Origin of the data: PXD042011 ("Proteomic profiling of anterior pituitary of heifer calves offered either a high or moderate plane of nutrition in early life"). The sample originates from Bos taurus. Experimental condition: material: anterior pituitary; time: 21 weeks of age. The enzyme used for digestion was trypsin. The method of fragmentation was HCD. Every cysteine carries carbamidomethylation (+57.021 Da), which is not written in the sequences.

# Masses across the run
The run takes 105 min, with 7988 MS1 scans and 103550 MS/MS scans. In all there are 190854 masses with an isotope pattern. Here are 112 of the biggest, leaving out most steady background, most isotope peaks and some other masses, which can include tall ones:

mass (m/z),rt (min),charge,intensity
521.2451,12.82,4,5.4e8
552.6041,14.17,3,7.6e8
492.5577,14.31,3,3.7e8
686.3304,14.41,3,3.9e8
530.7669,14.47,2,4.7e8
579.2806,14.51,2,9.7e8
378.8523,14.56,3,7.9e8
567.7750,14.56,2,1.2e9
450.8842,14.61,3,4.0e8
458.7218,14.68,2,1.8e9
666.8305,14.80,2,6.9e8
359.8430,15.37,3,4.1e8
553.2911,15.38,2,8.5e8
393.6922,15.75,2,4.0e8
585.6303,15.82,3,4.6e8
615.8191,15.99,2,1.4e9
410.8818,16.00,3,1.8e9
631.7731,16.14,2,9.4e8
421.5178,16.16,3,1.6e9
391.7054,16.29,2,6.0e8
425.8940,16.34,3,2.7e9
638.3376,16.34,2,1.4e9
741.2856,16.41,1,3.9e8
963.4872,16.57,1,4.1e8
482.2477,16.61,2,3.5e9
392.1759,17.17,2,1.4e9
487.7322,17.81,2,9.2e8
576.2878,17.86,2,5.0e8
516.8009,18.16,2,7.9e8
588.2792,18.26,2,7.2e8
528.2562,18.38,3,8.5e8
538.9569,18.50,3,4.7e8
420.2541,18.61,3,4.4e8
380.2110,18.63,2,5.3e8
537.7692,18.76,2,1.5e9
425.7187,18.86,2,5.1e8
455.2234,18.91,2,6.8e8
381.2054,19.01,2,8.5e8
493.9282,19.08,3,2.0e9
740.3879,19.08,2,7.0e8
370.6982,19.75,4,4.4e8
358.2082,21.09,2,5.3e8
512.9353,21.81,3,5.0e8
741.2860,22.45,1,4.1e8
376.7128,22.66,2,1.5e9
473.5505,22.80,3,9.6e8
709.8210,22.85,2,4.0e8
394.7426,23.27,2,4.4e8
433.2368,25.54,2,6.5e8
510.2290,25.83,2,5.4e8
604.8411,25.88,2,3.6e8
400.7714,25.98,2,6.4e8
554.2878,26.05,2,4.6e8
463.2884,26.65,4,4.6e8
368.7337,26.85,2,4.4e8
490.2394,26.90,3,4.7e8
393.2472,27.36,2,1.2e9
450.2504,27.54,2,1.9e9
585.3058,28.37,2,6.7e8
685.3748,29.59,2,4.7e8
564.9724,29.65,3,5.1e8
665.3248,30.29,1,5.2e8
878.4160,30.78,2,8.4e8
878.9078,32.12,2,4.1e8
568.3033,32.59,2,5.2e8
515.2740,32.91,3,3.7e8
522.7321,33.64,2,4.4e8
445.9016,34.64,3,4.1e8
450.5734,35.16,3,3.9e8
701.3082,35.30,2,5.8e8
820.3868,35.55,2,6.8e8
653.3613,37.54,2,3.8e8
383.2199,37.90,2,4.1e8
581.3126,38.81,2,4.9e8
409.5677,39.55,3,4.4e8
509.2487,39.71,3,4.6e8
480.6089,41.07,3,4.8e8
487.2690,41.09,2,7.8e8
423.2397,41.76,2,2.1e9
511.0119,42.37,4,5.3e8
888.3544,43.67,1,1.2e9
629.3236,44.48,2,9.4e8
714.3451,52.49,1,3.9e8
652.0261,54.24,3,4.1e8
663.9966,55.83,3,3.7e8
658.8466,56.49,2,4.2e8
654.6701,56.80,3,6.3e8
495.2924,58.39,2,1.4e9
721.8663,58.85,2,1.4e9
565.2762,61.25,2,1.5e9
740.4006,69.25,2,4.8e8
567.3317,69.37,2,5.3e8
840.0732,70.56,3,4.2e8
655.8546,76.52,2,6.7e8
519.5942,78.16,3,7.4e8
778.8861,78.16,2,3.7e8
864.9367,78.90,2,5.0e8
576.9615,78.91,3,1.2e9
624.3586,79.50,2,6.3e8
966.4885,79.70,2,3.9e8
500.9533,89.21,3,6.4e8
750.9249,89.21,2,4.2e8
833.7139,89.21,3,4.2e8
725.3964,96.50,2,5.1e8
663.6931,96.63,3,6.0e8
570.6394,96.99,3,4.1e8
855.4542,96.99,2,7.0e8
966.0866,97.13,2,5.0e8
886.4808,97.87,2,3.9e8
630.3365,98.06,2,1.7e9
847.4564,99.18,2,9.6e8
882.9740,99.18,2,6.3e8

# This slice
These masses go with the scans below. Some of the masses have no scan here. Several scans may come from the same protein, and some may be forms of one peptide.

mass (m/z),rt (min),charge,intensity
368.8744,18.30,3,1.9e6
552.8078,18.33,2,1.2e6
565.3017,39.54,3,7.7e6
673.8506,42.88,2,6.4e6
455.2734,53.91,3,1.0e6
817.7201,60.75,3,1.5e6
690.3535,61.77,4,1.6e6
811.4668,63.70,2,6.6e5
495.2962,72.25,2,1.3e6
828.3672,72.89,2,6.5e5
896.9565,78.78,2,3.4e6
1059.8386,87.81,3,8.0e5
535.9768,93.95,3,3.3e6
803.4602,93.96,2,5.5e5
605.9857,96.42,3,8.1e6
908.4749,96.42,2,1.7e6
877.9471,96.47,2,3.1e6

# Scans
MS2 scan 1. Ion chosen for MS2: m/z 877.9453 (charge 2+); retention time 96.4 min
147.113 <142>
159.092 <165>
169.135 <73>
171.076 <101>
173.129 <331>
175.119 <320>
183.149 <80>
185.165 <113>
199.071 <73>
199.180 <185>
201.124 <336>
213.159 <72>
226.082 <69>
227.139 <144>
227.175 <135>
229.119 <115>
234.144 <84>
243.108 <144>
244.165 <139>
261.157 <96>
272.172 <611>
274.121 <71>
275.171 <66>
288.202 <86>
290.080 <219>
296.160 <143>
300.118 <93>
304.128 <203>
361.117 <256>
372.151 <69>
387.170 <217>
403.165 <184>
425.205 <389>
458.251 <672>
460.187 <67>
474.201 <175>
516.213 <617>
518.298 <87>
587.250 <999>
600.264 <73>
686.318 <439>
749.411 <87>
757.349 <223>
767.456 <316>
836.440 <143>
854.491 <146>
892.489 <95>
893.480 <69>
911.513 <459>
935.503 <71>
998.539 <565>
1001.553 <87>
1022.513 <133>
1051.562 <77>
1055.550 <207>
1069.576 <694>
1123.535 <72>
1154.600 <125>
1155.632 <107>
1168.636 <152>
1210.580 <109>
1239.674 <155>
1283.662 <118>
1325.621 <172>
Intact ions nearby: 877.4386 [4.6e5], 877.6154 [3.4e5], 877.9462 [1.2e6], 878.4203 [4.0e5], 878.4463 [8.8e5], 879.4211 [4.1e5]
Peak labels: [(175.12, "y1 +R"), (272.17, "y2 +P"), (458.25, "y3 +W"), (767.46, "y6 +PLV"), (854.49, "y7 +S"), (911.51, "y8 +G"), (998.54, "y9 +S"), (1069.58, "y10 +A"), (1168.64, "y11 +V"), (1239.67, "y12 +A"), (227.14, "b2 +(ac)-AL"), (387.17, "b3 +C"), (516.21, "b4 +E"), (587.25, "b5 +A"), (686.32, "b6 +V"), (757.35, "b7 +A"), (1051.56, "y10-H2O"), (185.17, "internal LV-CO"), (213.16, "internal LV"), (274.12, "internal LC"), (290.08, "internal CE"), (361.12, "internal CEA"), (403.17, "internal LCE"), (460.19, "internal CEAV"), (474.20, "internal LCEA"), (159.09, "imm. W")]
Best candidate: (ac)-ALCEAVASGSPLVWPR, probability 0.99
From: Isoamyl acetate-hydrolyzing esterase 1 homolog (IAH1, Q3SZ16)

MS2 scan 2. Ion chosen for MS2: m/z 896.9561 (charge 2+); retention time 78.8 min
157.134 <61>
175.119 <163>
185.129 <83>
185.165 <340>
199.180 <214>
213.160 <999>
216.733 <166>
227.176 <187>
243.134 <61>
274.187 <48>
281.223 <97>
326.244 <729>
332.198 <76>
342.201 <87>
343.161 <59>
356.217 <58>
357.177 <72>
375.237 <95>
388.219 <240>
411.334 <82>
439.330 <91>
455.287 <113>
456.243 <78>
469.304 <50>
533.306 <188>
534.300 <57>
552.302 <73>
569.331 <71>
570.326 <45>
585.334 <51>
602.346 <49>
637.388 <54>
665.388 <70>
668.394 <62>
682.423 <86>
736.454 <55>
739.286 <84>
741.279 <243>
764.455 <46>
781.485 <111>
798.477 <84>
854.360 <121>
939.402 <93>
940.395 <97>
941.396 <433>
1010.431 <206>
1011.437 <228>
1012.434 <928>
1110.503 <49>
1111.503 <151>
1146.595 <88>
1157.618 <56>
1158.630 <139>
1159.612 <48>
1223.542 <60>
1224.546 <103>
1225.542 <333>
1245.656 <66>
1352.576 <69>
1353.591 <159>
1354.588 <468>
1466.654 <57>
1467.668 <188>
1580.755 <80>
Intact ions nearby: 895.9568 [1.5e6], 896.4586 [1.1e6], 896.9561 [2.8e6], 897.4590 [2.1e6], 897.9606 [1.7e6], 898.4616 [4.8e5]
Peak labels: no ion series assigned
Best candidate: unassigned

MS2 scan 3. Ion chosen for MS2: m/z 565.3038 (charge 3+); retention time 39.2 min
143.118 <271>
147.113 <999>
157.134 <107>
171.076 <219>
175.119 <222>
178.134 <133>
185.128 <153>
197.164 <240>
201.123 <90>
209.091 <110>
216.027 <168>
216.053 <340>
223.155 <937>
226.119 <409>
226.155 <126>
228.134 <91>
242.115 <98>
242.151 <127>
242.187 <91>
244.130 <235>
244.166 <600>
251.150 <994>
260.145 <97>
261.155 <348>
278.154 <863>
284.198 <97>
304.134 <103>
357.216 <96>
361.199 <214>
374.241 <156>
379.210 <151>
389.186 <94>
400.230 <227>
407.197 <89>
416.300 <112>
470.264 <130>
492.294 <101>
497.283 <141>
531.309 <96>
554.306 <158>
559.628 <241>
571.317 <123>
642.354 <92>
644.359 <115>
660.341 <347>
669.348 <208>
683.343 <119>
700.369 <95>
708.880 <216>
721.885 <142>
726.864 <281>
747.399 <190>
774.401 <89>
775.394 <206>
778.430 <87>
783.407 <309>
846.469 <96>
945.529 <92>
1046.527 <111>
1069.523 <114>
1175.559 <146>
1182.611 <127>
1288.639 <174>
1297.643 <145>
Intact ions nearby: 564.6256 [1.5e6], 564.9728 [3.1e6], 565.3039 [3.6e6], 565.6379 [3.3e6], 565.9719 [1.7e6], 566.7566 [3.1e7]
Peak labels: [(147.11, "y1 +K"), (278.15, "y2 +M"), (407.20, "y3 +E"), (683.34, "y5 +YL"), (669.35, "y10^2"), (726.86, "y11^2 +D"), (783.41, "y12^2 +L"), (242.19, "b2 +KL"), (357.22, "b3 +D"), (644.36, "b10^2"), (708.88, "b11^2 +E"), (774.40, "b12^2 +M"), (260.15, "y2-H2O"), (389.19, "y3-H2O"), (660.34, "y10-H2O^2"), (497.28, "b8-H2O^2"), (700.37, "b11-NH3^2"), (559.63, "precursor-NH3^3"), (470.26, "internal LDQL")]
Best candidate: KLDQLRQEYLEMK, probability 0.99
From: E3 ubiquitin/ISG15 ligase TRIM25 (TRIM25, A6QLA8)

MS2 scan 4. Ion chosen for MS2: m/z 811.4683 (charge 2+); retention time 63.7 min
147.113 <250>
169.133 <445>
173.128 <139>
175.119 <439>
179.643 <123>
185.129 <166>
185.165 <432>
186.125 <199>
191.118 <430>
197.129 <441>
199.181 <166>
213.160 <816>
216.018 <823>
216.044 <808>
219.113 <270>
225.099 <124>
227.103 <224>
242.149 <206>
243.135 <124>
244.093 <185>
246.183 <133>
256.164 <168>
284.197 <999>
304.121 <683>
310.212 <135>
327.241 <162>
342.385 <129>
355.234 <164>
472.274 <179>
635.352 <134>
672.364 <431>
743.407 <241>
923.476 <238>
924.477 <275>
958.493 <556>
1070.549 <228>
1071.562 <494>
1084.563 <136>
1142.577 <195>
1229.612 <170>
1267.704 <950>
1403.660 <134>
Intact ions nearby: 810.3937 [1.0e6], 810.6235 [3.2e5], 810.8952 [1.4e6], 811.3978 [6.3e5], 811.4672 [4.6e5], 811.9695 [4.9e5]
Peak labels: [(175.12, "y1 +R"), (672.36, "y6"), (743.41, "y7 +A"), (958.49, "y9 +SQ"), (1267.70, "y12 +PVI"), (213.16, "b2 +VL"), (284.20, "b3 +A"), (355.23, "b4 +A"), (185.17, "a2"), (327.24, "a4"), (169.13, "internal PV-CO"), (185.13, "internal LA"), (197.13, "internal PV"), (227.10, "internal PE"), (256.16, "internal LAA"), (310.21, "internal PVI")]
Best candidate: VLAAPVISQAPEALSR, probability 0.99
From: Immunoglobulin superfamily DCC subclass member 4 (IGDCC4, F1MGX7)

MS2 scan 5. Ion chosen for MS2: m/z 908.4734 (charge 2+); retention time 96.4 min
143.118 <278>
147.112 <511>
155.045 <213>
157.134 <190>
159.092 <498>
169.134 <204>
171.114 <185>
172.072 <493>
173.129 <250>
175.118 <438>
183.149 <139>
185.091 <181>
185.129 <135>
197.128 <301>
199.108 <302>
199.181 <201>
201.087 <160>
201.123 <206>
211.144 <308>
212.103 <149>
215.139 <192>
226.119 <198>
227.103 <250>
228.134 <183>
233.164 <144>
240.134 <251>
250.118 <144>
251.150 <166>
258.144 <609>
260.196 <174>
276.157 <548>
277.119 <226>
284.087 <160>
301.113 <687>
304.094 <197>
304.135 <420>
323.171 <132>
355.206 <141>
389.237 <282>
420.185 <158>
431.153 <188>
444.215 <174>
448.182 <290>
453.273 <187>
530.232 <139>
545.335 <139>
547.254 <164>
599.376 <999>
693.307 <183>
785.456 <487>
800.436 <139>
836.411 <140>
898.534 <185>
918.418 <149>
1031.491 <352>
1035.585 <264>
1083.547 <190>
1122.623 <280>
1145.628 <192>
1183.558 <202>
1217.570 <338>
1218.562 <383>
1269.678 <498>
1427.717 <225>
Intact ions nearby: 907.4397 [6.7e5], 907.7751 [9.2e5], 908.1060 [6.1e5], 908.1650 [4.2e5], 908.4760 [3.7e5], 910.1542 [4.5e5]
Peak labels: [(147.11, "y1 +K"), (276.16, "y2 +E"), (389.24, "y3 +I"), (599.38, "y5 +PL"), (785.46, "y6 +W"), (898.53, "y7 +L"), (1035.59, "y8 +H"), (1122.62, "y9 +S"), (1269.68, "y10 +F"), (172.07, "b2 +GN"), (301.11, "b3 +E"), (448.18, "b4 +F"), (547.25, "b5 +V"), (918.42, "b8 +FSH"), (1031.49, "b9 +L"), (1217.57, "b10 +W"), (1427.72, "b12 +PL"), (258.14, "y2-H2O"), (155.05, "b2-NH3"), (284.09, "b3-NH3"), (431.15, "b4-NH3"), (530.23, "b5-NH3"), (420.19, "a4"), (183.15, "internal PL-CO"), (211.14, "internal PL"), (251.15, "internal HL"), (277.12, "internal EF"), (453.27, "internal PLIE"), (159.09, "imm. W")]
Best candidate: GNEFVFSHLWPLIEK, probability 0.99
From: Isoamyl acetate-hydrolyzing esterase 1 homolog (IAH1, Q3SZ16)

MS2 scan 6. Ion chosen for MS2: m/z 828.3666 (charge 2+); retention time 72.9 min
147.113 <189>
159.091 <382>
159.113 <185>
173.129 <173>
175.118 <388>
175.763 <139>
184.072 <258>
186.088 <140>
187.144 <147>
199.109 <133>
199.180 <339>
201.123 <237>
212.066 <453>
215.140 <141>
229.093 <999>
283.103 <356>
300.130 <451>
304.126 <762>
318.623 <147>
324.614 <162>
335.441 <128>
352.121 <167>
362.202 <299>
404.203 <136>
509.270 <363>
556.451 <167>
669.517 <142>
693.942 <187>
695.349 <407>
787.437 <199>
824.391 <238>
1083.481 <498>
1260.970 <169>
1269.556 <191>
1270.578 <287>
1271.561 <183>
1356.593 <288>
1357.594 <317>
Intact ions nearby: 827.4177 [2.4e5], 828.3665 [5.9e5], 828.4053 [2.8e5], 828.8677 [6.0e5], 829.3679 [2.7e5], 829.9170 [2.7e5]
Peak labels: [(147.11, "y1 +K"), (362.20, "y3 +NT"), (509.27, "y4 +F"), (695.35, "y5 +W"), (824.39, "y6 +E"), (1083.48, "y8 +CV"), (1269.56, "y9 +W"), (1356.59, "y10 +S"), (229.09, "b2 +NN"), (300.13, "b3 +A"), (212.07, "b2-NH3"), (283.10, "b3-NH3"), (186.09, "internal NA"), (159.09, "imm. W"), (1357.59, "y10 M+1")]
Best candidate: NNASWCVEWFNTK, probability 0.99
From: E3 ubiquitin/ISG15 ligase TRIM25 (TRIM25, A6QLA8)

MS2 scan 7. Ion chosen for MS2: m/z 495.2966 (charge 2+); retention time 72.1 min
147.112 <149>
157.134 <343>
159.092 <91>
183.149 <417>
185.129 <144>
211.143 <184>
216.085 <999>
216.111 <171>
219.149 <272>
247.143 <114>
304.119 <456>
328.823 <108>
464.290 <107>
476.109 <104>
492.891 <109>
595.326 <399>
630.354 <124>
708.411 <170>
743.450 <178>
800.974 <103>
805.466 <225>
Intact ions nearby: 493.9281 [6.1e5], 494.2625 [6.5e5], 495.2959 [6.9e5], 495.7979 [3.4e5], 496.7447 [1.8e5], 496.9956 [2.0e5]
Peak labels: [(147.11, "y1 +K"), (464.29, "y4 +FGI"), (595.33, "y5 +M"), (708.41, "y6 +I"), (805.47, "y7 +P"), (185.13, "b2 +LA"), (157.13, "a2")]
Best candidate: LAPIMFGIK, probability 0.99
From: Bifunctional UDP-N-acetylglucosamine 2-epimerase/N-acetylmannosamine kinase (GNE, A0AAA9TV55)

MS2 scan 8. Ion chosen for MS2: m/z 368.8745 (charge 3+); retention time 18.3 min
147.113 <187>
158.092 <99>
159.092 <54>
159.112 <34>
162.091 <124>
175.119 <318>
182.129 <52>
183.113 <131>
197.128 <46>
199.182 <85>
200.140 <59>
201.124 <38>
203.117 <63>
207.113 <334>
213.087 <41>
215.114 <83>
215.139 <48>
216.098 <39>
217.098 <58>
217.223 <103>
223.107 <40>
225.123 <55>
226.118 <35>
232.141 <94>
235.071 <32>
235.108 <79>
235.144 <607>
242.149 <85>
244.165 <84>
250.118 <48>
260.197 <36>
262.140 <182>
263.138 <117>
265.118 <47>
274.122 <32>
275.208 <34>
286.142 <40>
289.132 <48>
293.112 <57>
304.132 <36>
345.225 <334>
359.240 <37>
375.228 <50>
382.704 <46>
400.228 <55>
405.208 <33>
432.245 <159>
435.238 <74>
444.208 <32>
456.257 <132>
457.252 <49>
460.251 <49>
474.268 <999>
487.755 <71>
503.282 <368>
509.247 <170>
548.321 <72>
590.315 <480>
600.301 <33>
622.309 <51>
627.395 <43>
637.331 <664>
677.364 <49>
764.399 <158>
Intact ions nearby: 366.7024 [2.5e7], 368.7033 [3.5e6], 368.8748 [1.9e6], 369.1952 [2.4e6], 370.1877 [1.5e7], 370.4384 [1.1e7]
Peak labels: [(147.11, "y1 +K"), (275.21, "y2 +K"), (435.24, "y3 +C"), (548.32, "y4 +L"), (677.36, "y5 +E"), (764.40, "y6 +S"), (382.70, "y6^2"), (242.15, "b2 +IQ"), (487.76, "y8-NH3^2"), (225.12, "b2-NH3")]
Best candidate: IQVSELCKK, probability 0.90
From: Golgi apparatus protein 1 (GLG1, A0AAA9SE43)

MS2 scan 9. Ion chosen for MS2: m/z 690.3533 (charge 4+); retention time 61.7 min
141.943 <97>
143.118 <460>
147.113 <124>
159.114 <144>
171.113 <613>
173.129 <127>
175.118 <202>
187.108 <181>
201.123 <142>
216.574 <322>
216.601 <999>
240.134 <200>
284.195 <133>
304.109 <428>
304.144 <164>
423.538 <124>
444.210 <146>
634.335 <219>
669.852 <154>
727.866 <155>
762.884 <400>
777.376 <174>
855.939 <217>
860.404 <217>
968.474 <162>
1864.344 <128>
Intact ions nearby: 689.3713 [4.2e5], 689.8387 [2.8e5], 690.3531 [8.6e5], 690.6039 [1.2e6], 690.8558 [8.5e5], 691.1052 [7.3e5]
Peak labels: [(175.12, "y1 +R"), (634.34, "y5"), (669.85, "y11^2"), (762.88, "y13^2 +AD"), (855.94, "y15^2 +SV"), (171.11, "b2 +VA"), (284.20, "b3 +L"), (777.38, "b7"), (860.40, "b8-H2O"), (143.12, "a2"), (159.11, "internal SV-CO"), (173.13, "internal LS-CO"), (187.11, "internal SV"), (201.12, "internal LS"), (444.21, "internal LSEN")]
Best candidate: VALSENYTVASVADASLNYRPHPQR, probability 0.90
From: E3 ubiquitin/ISG15 ligase TRIM25 (TRIM25, A6QLA8)

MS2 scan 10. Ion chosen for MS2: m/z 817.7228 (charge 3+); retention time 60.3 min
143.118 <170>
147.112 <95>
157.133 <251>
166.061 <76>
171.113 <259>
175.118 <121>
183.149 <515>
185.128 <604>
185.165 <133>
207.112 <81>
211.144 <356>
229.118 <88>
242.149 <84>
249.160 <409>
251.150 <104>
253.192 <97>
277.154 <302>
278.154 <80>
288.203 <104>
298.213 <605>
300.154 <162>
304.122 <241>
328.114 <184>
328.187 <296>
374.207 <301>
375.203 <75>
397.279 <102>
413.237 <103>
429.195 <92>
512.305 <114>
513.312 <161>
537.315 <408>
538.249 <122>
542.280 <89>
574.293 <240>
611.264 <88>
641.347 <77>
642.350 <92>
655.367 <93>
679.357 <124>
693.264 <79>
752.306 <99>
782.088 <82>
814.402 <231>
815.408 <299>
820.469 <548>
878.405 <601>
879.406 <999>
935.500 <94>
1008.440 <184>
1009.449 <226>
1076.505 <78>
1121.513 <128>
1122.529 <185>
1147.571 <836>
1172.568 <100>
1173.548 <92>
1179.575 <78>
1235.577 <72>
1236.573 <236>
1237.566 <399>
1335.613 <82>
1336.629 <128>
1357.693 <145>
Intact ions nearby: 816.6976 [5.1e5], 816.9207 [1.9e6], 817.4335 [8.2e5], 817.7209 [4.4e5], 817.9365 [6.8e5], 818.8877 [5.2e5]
Peak labels: [(175.12, "y1 +R"), (1237.57, "y9"), (1076.51, "y17^2"), (171.11, "b2 +VA"), (300.15, "b3 +E"), (413.24, "b4 +L"), (143.12, "a2")]
Best candidate: VAELSSDDFHLDRHLYFACR, probability 0.40
From: Golgi apparatus protein 1 (GLG1, A0AAA9SE43), if the peptide is right
Apparently also in the isolation window: AILVDLEPGTM(ox)DSVR (2+), giving b2 185.13, b3 298.21, b4 397.28, b5 512.31, y8 878.41

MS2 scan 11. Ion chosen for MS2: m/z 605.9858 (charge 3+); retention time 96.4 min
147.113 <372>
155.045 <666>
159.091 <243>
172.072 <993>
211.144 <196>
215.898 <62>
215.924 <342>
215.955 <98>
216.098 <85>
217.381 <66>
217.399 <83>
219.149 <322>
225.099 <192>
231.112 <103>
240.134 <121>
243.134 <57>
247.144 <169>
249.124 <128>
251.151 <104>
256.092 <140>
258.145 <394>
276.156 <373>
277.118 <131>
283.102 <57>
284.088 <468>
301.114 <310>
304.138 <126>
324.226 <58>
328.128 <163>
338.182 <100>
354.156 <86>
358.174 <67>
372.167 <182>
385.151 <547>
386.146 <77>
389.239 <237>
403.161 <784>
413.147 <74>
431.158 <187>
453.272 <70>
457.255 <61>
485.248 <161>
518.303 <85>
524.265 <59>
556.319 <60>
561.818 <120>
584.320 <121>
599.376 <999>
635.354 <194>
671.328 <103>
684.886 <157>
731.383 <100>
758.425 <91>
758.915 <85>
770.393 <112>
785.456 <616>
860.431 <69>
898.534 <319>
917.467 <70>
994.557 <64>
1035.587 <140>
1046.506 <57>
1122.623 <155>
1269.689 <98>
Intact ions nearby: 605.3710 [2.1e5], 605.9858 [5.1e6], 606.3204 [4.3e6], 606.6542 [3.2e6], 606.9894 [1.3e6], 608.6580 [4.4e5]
Same neutral mass as scan 5, in a different charge state and at about the same time. Shared peaks include that scan's y2, y3, y5, y6, y7, y8, y9 and y10.
Peak labels: [(147.11, "y1 +K"), (276.16, "y2 +E"), (389.24, "y3 +I"), (599.38, "y5 +PL"), (785.46, "y6 +W"), (898.53, "y7 +L"), (1035.59, "y8 +H"), (518.30, "y8^2"), (1122.62, "y9 +S"), (561.82, "y9^2"), (1269.69, "y10 +F"), (635.35, "y10^2"), (684.89, "y11^2 +V"), (758.43, "y12^2 +F"), (172.07, "b2 +GN"), (301.11, "b3 +E"), (258.15, "y2-H2O"), (155.05, "b2-NH3"), (283.10, "b3-H2O"), (284.09, "b3-NH3"), (431.16, "b4-NH3"), (211.14, "internal PL"), (219.15, "internal FV-CO"), (225.10, "internal SH"), (243.13, "internal IE"), (247.14, "internal FV"), (249.12, "internal EF-CO"), (251.15, "internal HL"), (277.12, "internal EF"), (324.23, "internal PLI"), (338.18, "internal SHL"), (354.16, "internal FSH-H2O"), (372.17, "internal FSH"), (453.27, "internal PLIE"), (485.25, "internal FSHL"), (524.27, "internal SHLW"), (159.09, "imm. W")]
Best candidate: GNEFVFSHLWPLIEK, probability 0.99
From: Isoamyl acetate-hydrolyzing esterase 1 homolog (IAH1, Q3SZ16)

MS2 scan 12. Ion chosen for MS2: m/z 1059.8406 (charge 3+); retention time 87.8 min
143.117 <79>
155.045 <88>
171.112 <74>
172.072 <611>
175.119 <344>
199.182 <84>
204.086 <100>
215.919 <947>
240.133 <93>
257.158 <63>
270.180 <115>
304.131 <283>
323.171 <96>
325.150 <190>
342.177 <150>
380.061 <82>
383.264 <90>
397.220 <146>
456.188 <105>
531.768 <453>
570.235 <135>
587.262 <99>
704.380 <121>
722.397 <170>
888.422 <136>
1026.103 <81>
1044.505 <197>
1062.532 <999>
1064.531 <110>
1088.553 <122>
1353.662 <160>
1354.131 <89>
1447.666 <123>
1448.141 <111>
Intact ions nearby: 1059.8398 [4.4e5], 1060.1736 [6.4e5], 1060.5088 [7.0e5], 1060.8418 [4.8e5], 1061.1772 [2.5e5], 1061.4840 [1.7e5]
Peak labels: [(175.12, "y1 +R"), (722.40, "y5"), (1062.53, "y9"), (531.77, "y9^2"), (172.07, "b2 +GN"), (342.18, "b4 +LG"), (587.26, "b6 +MN"), (704.38, "y5-H2O"), (155.05, "b2-NH3"), (325.15, "b4-NH3"), (456.19, "b5-NH3"), (570.24, "b6-NH3"), (257.16, "a3"), (143.12, "internal LG-CO"), (171.11, "internal LG")]
Best candidate: GNLGMNCQQALQTLIQETDPGADYRIDR, probability 0.60
From: Golgi apparatus protein 1 (GLG1, A0AAA9SE43), if the peptide is right

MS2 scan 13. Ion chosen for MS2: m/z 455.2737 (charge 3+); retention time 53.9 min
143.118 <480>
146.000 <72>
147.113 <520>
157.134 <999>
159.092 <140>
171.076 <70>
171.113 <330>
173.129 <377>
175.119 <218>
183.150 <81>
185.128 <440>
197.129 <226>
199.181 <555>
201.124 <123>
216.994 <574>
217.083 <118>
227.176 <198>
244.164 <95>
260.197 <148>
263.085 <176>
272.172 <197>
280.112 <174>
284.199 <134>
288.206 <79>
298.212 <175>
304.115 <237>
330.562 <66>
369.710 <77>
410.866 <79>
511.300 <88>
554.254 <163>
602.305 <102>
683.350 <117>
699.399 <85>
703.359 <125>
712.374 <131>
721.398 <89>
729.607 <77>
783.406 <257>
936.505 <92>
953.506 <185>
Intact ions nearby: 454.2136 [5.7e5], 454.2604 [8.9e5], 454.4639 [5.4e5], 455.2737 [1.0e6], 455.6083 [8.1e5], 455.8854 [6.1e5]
Peak labels: [(147.11, "y1 +K"), (260.20, "y2 +L"), (511.30, "y4 +HN"), (712.37, "y6 +SN"), (783.41, "y7 +A"), (185.13, "b2 +AL"), (298.21, "b3 +L"), (157.13, "a2"), (284.20, "internal LLG")]
Best candidate: ALLLGLASNHNLK, probability 0.99
From: Capping protein regulator and myosin 1 linker 1 (CARMIL1, A0AAA9SUW9)

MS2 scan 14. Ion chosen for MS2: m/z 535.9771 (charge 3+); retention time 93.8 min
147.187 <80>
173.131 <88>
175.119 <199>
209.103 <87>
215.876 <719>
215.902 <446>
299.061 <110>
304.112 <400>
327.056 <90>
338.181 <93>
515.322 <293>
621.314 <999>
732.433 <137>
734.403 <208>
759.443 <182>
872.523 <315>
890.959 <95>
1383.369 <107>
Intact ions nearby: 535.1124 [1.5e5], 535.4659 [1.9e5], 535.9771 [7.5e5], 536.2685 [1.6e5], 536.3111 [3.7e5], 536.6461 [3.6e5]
Peak labels: [(175.12, "y1 +R"), (621.31, "y4 +PYW"), (734.40, "y5 +L"), (515.32, "b5"), (759.44, "b7 +PF"), (872.52, "b8 +L")]
Best candidate: KVSSLPFLLPYWR, probability 0.90
From: Isoamyl acetate-hydrolyzing esterase 1 homolog (IAH1, Q3SZ16)

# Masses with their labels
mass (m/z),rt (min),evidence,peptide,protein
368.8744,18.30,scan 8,IQVSELCKK,GLG1
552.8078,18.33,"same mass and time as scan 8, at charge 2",IQVSELCKK,GLG1
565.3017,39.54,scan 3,KLDQLRQEYLEMK,TRIM25
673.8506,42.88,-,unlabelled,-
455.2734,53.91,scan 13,ALLLGLASNHNLK,CARMIL1
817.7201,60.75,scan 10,VAELSSDDFHLDRHLYFACR (only a guess),"GLG1, if the peptide is right"
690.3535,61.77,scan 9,VALSENYTVASVADASLNYRPHPQR,TRIM25
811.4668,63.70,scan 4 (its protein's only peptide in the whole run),VLAAPVISQAPEALSR,IGDCC4 (rests on one peptide)
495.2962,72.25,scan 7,LAPIMFGIK,GNE
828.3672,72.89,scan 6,NNASWCVEWFNTK,TRIM25
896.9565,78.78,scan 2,unlabelled,-
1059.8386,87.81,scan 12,GNLGMNCQQALQTLIQETDPGADYRIDR (uncertain),"GLG1, if the peptide is right"
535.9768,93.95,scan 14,KVSSLPFLLPYWR,IAH1
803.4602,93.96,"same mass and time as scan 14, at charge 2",KVSSLPFLLPYWR,IAH1
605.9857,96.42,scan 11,GNEFVFSHLWPLIEK,IAH1
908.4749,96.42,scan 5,GNEFVFSHLWPLIEK,IAH1
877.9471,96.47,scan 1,(ac)-ALCEAVASGSPLVWPR,IAH1

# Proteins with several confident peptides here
- Scans 1, 5, 11 and 14: 3 peptides of Isoamyl acetate-hydrolyzing esterase 1 homolog (IAH1, Q3SZ16). These scans cover residues 2-17 and 205-232 of its 249 residues.
- Scans 3, 6 and 9: 3 peptides of E3 ubiquitin/ISG15 ligase TRIM25 (TRIM25, A6QLA8). These scans cover residues 238-250, 471-495 and 546-558 of its 631 residues.